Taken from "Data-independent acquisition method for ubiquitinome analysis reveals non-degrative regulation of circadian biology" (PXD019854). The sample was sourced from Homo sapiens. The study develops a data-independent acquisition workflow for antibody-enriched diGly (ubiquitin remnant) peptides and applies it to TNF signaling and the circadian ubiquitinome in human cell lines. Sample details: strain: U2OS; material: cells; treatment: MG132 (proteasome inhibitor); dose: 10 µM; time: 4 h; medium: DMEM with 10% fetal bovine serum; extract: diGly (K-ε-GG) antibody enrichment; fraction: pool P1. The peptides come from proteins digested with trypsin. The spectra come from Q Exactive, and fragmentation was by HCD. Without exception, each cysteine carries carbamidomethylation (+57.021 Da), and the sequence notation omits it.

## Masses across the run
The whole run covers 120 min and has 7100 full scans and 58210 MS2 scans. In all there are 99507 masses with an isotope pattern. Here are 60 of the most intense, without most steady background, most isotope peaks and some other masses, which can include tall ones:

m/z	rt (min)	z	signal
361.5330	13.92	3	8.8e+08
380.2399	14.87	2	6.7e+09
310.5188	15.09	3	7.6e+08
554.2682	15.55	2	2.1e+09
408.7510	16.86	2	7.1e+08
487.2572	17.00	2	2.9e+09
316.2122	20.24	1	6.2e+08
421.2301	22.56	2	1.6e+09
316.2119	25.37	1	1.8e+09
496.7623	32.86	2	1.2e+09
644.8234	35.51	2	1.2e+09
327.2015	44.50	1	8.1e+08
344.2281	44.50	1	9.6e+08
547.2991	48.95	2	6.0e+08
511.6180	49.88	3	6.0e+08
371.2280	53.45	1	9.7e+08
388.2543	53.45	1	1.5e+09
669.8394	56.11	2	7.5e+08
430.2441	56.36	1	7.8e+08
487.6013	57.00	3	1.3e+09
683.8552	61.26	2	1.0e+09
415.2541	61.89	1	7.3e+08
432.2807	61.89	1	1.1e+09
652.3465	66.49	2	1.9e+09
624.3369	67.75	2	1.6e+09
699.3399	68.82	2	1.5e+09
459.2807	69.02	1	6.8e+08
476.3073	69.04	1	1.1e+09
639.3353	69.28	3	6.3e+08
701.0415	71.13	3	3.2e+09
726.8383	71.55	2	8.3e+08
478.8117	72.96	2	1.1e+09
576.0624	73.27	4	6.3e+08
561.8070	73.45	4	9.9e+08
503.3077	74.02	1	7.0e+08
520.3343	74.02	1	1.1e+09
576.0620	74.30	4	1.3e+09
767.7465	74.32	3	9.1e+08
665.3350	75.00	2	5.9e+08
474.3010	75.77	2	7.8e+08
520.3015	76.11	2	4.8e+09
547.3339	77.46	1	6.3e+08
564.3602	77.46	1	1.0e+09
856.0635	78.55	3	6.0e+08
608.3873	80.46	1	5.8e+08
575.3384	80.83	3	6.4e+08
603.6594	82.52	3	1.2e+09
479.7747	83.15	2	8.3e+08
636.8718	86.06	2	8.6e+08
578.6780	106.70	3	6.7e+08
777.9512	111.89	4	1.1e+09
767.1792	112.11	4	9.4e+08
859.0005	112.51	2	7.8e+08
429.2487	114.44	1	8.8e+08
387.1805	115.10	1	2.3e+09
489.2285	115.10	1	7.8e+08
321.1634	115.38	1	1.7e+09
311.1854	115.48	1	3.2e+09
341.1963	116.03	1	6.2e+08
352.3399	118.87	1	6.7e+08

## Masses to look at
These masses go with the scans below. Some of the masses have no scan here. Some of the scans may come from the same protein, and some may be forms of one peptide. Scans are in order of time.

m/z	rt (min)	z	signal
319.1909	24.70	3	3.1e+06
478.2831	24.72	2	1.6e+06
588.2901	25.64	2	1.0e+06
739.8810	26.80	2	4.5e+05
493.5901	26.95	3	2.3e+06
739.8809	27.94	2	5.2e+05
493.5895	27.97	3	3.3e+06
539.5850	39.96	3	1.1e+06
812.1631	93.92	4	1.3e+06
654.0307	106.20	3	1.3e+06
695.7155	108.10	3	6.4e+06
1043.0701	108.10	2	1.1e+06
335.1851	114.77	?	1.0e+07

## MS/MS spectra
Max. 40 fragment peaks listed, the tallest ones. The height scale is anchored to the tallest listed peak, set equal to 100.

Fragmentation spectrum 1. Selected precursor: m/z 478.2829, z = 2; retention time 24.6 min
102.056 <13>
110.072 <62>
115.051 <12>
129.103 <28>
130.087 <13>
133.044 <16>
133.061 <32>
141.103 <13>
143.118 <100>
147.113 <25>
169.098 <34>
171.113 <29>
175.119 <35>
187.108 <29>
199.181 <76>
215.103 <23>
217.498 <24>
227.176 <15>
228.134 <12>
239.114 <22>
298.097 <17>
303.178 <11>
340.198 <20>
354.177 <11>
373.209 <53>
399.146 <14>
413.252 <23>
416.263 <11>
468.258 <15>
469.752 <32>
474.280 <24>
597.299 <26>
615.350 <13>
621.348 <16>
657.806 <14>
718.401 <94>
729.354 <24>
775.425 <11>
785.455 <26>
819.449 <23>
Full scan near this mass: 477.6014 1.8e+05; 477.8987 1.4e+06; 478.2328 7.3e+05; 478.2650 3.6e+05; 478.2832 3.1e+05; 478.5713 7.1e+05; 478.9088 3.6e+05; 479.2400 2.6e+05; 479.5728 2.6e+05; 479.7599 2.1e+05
Sequences that fit:
* GLGLK(gg)PEK, very high, 99%
Source protein: Lysophosphatidylcholine acyltransferase 1 (LPCAT1, Q8NF37)
What each peak is:
ion	m/z
a2	143.118
y3	373.209
b2	171.113
y1-H2O	129.103
y6	785.455
y1	147.113
int GLK(gg)	413.252
E immonium	102.056
y1-NH3	130.087
y4	615.350
b3	228.134

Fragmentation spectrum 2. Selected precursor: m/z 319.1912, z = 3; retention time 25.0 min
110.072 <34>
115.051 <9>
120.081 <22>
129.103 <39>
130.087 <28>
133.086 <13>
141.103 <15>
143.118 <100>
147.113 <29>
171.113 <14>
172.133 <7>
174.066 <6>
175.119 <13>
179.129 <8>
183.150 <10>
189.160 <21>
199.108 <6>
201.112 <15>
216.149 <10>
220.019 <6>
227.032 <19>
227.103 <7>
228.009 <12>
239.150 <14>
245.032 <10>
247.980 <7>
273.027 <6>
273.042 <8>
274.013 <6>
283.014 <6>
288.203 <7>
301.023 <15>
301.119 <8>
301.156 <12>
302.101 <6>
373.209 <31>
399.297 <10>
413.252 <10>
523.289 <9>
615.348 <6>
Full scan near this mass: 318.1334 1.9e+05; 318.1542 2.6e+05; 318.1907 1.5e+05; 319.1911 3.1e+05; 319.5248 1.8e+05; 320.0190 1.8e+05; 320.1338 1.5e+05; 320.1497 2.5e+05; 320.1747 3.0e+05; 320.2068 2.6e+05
The same neutral mass as scan 1, in a different charge state and at about the same time. Shared peaks include that scan's b2, y1, y3 and y4.
Sequences that fit:
* GLGLK(gg)PEK, very high, 98%
Source protein: Lysophosphatidylcholine acyltransferase 1 (LPCAT1, Q8NF37)
What each peak is:
ion	m/z
a2	143.118
y1-H2O	129.103
y3	373.209
y1	147.113
y1-NH3	130.087
b2	171.113
int GLK(gg)	413.252
y4	615.348

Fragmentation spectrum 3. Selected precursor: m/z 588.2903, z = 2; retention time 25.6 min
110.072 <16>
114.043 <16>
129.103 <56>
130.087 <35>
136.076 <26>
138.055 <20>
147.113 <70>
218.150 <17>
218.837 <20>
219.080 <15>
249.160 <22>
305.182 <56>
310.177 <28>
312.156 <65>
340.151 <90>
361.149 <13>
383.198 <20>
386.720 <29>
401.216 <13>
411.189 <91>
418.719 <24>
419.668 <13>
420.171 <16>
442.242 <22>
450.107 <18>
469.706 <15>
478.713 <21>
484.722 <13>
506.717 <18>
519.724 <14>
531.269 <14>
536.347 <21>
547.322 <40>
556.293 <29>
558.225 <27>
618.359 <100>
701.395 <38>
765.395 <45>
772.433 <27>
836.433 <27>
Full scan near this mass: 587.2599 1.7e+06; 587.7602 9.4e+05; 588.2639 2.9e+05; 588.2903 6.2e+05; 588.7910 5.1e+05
Sequences that fit:
* (pyro)-QDIAM(ox)AK(gg)SAK, very high, 99%
Source protein: Signal recognition particle receptor subunit beta (SRPRB, Q9Y5M8)
What each peak is:
ion	m/z
y5	618.359
b4	411.189
b3	340.151
y1	147.113
a3	312.156
y1-H2O	129.103
y3	305.182
y6	765.395
y4	547.322
y6-CH4SO	701.395
y1-NH3	130.087
precursor-CH4SO²⁺	556.293
y7-CH4SO²⁺	386.720
y7	836.433
y7-CH4SO	772.433
b5	558.225
y7²⁺	418.719
y6²⁺	383.198
y2	218.150
int AM(ox)	219.080
int AK(gg)S	401.216

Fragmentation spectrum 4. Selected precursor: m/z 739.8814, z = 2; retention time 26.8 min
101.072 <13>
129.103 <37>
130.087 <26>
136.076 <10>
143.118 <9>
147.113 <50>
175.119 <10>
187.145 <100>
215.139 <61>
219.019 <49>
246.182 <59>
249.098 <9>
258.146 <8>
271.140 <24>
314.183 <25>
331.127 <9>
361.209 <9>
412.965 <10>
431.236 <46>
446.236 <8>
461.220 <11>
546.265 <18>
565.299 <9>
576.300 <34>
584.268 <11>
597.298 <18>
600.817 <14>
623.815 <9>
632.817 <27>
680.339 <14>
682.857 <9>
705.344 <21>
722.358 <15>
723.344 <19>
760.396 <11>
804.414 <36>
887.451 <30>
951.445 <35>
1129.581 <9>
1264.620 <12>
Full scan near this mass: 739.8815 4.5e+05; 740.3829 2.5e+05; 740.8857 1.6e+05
Sequences that fit:
* TLAK(gg)M(ox)VESQDVK, very high, 99%
Source protein: Bone morphogenetic protein receptor type-1A (BMPR1A, P36894)
What each peak is:
ion	m/z
a2	187.145
b2	215.139
y2	246.182
y1	147.113
y1-H2O	129.103
y7	804.414
y8	951.445
y5	576.300
y8-CH4SO	887.451
y10²⁺	632.817
y1-NH3	130.087
int AK(gg)	314.183
y6	705.344
y9²⁺	597.298
y10-CH4SO²⁺	600.817
Q immonium	101.072
y10	1264.620
int AK(gg)M(ox)	461.220
int SQD	331.127
y9-CH4SO	1129.581
y9-CH4SO²⁺	565.299
y3	361.209
y10-H2O²⁺	623.815

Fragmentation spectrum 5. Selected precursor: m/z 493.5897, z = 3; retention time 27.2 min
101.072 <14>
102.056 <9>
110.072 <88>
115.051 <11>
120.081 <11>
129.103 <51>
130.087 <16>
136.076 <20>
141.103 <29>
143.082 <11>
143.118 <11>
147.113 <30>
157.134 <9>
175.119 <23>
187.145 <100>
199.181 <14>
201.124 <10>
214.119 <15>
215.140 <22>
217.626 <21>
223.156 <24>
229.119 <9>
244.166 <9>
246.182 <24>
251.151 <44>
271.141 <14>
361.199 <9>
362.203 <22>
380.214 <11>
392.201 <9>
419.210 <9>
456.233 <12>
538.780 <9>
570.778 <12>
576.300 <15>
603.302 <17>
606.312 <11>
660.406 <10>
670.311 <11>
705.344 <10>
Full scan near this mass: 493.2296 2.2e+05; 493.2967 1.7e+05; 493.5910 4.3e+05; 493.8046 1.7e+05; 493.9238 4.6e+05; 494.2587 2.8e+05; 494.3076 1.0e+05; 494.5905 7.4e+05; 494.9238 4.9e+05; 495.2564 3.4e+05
Same neutral mass as scan 4, in a different charge state and at about the same time. Shared peaks include scan 4's b2, y1, y2, y5 and y6.
Sequences that fit:
* TLAK(gg)M(ox)VESQDVK, high, 90%
Source protein: Bone morphogenetic protein receptor type-1A (BMPR1A, P36894)
What each peak is:
ion	m/z
a2	187.145
y1-H2O	129.103
y1	147.113
y2	246.182
b2	215.140
y1-NH3	130.087
y5	576.300
Q immonium	101.072
y6	705.344
E immonium	102.056

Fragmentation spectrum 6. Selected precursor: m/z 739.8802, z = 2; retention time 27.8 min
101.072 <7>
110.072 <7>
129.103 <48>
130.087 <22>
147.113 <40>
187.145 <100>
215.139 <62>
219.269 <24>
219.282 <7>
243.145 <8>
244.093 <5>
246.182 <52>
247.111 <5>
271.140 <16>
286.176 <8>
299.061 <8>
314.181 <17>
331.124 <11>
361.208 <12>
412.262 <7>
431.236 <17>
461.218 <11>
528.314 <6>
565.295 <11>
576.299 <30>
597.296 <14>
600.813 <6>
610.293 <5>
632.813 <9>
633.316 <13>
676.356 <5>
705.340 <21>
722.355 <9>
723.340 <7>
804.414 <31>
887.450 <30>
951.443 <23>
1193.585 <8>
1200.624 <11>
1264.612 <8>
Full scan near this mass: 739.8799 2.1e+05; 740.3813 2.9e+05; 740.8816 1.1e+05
Same neutral mass as scan 5, at another charge. Shared peaks include that scan's b2, y1, y2, y5 and y6.
Sequences that fit:
* TLAK(gg)M(ox)VESQDVK, very high, 99%
Source protein: Bone morphogenetic protein receptor type-1A (BMPR1A, P36894)
What each peak is:
ion	m/z
a2	187.145
b2	215.139
y2	246.182
y1-H2O	129.103
y1	147.113
y7	804.414
y5	576.299
y8-CH4SO	887.450
y8	951.443
y1-NH3	130.087
y6	705.340
int AK(gg)	314.181
y9²⁺	597.296
y10²⁺+i	633.316
y3	361.208
y10-CH4SO	1200.624
y9-CH4SO²⁺	565.295
int SQD	331.124
int AK(gg)M(ox)	461.218
y10²⁺	632.813
y9	1193.585
y10	1264.612
b3	286.176
Q immonium	101.072
y10-CH4SO²⁺	600.813
b4	528.314
int M(ox)V	247.111
int QD	244.093

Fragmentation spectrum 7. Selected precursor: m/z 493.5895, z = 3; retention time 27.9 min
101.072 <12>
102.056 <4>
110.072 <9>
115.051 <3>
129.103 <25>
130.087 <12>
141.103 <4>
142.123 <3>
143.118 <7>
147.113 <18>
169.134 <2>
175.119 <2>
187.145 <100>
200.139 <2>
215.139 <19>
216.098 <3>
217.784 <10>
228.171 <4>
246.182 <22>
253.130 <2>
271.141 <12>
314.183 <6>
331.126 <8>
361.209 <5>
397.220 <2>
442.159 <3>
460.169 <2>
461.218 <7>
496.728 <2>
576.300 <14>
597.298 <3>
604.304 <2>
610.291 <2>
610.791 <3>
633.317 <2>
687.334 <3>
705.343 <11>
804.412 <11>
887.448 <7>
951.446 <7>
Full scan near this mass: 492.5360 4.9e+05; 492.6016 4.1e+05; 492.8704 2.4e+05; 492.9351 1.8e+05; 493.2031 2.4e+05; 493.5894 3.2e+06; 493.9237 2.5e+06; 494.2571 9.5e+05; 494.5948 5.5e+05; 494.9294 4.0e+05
The same precursor as scan 5. The peaks in common include scan 5's b2, y1, y2, y5 and y6.
Sequences that fit:
* TLAK(gg)M(ox)VESQDVK, very high, 99%
Source protein: Bone morphogenetic protein receptor type-1A (BMPR1A, P36894)
What each peak is:
ion	m/z
a2	187.145
y1-H2O	129.103
y2	246.182
b2	215.139
y1	147.113
y5	576.300
Q immonium	101.072
y1-NH3	130.087
y7	804.412
y6	705.343
int SQD	331.126
y8	951.446
y8-CH4SO	887.448
int AK(gg)M(ox)	461.218
int AK(gg)	314.183
y3	361.209
y2-H2O	228.171
E immonium	102.056
y6-H2O	687.334
int SQ	216.098
y9²⁺	597.298
int ESQD	460.169

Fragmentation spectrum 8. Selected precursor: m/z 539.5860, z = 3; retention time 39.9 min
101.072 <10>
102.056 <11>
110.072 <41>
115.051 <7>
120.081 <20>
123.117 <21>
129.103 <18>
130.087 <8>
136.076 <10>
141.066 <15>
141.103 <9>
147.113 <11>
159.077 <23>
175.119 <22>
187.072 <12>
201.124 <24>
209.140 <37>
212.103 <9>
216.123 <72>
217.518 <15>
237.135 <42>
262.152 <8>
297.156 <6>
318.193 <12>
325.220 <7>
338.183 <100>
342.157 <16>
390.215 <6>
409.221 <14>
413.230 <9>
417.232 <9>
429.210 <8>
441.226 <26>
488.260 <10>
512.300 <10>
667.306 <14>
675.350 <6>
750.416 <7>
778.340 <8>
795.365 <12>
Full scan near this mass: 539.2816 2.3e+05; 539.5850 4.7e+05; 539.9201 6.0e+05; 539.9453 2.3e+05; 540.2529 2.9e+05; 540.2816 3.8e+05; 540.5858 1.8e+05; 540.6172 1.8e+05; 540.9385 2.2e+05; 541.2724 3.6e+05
Sequences that fit:
* GEK(gg)FVM(ox)QEEFSR, very high, 99%
Source protein: Protein disulfide-isomerase A3 (PDIA3, P30101)
What each peak is:
ion	m/z
a2	159.077
y1	175.119
F immonium	120.081
y3	409.221
y5	667.306
y6	795.365
b2	187.072
E immonium	102.056
Q immonium	101.072
b3	429.210
y2	262.152
y6-NH3	778.340
b5	675.350

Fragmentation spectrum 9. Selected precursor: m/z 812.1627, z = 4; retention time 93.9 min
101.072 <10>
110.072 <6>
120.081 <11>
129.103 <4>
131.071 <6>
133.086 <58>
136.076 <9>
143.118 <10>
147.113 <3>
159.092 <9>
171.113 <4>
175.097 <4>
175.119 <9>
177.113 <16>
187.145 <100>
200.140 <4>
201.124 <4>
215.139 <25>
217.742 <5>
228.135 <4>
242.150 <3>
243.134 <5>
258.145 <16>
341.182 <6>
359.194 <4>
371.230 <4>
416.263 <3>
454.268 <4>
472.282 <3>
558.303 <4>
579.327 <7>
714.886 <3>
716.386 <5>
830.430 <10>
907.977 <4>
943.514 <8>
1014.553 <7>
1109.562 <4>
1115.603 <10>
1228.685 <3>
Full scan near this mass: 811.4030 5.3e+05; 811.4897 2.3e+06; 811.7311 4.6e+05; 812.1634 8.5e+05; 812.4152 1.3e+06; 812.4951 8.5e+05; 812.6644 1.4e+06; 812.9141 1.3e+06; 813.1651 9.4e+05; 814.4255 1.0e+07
Sequences that fit:
* TLSGLLEWECK(gg)TDAVEALTALNHYQIR, very high, 99%
Source protein: Heterogeneous nuclear ribonucleoprotein L-like (HNRNPLL, Q8WVV9)
What each peak is:
ion	m/z
a2	187.145
b2	215.139
int LSG	258.145
Q immonium	101.072
int GL-CO	143.118
y9	1115.603
y6	830.430
W immonium	159.092
Y immonium	136.076
y1	175.119
y7	943.514
y8	1014.553
y4	579.327
H immonium	110.072
b4-H2O	341.182
y5	716.386
int LE	243.134
y16²⁺	907.977
b5-H2O	454.268
int LSGL	371.230
int GL	171.113
int LN-CO	200.140
y9²⁺	558.303
int LS	201.124
int LN	228.135
b4	359.194
y12²⁺	714.886
b5	472.282
y3	416.263
int QI	242.150
y10	1228.685

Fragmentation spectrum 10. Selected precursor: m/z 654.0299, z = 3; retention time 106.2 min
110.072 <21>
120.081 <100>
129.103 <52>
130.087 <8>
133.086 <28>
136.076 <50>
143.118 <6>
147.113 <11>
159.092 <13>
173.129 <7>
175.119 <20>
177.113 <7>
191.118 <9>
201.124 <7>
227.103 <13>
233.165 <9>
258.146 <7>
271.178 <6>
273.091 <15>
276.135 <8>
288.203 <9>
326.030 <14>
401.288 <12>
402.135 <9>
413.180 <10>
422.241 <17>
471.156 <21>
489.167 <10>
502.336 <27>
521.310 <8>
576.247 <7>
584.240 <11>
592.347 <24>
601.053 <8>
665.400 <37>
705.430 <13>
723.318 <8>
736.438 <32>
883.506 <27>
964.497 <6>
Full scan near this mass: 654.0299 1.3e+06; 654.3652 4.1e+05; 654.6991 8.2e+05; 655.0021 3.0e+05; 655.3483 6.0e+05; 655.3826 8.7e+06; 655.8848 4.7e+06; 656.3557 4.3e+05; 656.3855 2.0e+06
Sequences that fit: unidentified

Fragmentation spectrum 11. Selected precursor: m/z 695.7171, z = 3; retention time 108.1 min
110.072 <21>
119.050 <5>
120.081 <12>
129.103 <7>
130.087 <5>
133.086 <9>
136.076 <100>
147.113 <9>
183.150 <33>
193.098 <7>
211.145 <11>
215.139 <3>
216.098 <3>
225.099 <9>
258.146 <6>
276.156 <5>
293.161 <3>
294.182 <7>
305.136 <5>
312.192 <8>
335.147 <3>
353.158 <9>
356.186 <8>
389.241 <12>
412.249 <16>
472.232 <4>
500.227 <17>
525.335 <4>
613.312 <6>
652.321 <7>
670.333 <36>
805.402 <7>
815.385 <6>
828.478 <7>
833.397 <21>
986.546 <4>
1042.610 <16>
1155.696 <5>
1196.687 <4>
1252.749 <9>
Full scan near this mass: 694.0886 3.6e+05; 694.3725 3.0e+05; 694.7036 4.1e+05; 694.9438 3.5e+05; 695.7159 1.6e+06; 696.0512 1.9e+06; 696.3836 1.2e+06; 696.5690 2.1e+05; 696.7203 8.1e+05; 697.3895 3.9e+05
Sequences that fit:
* HSQFIGYPITLFVEKKR with a sodium ion in place of a proton (+21.982 Da); the site is not settled, high, 90%
Source protein: Putative heat shock protein HSP 90-alpha A5 (HSP90AA5P, Q58FG0)
What each peak is:
ion	m/z
Y immonium	136.076
b6	670.333
int PI-CO	183.150
H immonium	110.072
b7	833.397
b4	500.227
y8	1042.610
F immonium	120.081
int PI	211.145
y10	1252.749
b2	225.099
b3	353.158
int PIT	312.192
y6	828.478
a7	805.402
int PIT-H2O	294.182
b6-H2O	652.321
b5	613.312
b7-H2O	815.385
y9	1155.696
a4	472.232
b3-H2O	335.147
int IT	215.139
int SQ	216.098

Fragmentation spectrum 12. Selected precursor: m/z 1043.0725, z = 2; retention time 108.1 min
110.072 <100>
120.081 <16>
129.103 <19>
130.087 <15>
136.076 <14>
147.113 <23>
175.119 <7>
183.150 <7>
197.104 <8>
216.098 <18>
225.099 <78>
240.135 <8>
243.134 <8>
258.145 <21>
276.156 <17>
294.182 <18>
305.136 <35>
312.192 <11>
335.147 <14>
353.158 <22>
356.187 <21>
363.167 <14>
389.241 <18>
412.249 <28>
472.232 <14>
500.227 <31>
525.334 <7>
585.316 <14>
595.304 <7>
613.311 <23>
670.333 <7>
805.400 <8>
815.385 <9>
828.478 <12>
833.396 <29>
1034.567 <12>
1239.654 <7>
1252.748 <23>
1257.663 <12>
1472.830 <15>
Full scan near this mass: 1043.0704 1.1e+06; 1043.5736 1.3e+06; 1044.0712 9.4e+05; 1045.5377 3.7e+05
Same neutral mass as scan 11, at another charge and at about the same time. Recurring here: scan 11's b2, b3, b4, b5, b6, b7, y6 and y10.
Sequences that fit:
* HSQFIGYPITLFVEKKR and a sodium ion in place of a proton (+21.982 Da), position not fixed by the fragments, high, 90%
Source protein: Putative heat shock protein HSP 90-alpha A5 (HSP90AA5P, Q58FG0)
What each peak is:
ion	m/z
H immonium	110.072
b2	225.099
b4	500.227
b7	833.396
y10	1252.748
b5	613.311
b3	353.158
int PIT-H2O	294.182
int SQ	216.098
F immonium	120.081
y12	1472.830
a5	585.316
a4	472.232
Y immonium	136.076
int SQF	363.167
b3-H2O	335.147
y6	828.478
b11	1257.663
int PIT	312.192
b7-H2O	815.385
a2	197.104
a7	805.400
b6	670.333
b11-H2O	1239.654
b5-H2O	595.304
y1	175.119

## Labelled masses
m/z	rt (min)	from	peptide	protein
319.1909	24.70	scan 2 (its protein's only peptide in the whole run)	GLGLK(gg)PEK	LPCAT1 (rests on one peptide)
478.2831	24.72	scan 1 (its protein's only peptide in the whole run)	GLGLK(gg)PEK	LPCAT1 (rests on one peptide)
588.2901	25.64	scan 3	(pyro)-QDIAM(ox)AK(gg)SAK	SRPRB
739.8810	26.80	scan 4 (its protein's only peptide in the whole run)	TLAK(gg)M(ox)VESQDVK	BMPR1A (rests on one peptide)
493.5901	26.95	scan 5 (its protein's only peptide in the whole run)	TLAK(gg)M(ox)VESQDVK	BMPR1A (rests on one peptide)
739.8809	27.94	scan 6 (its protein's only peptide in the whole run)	TLAK(gg)M(ox)VESQDVK	BMPR1A (rests on one peptide)
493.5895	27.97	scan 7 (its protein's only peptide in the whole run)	TLAK(gg)M(ox)VESQDVK	BMPR1A (rests on one peptide)
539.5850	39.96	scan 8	GEK(gg)FVM(ox)QEEFSR	PDIA3
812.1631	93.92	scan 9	TLSGLLEWECK(gg)TDAVEALTALNHYQIR	HNRNPLL
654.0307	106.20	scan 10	not assigned	-
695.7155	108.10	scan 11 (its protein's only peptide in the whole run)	HSQFIGYPITLFVEKKR and a sodium ion in place of a proton (+21.982 Da), position not fixed by the fragments	HSP90AA5P (rests on one peptide)
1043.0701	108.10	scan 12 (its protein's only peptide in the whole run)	HSQFIGYPITLFVEKKR with a sodium ion in place of a proton (+21.982 Da) (unlocalised)	HSP90AA5P (rests on one peptide)
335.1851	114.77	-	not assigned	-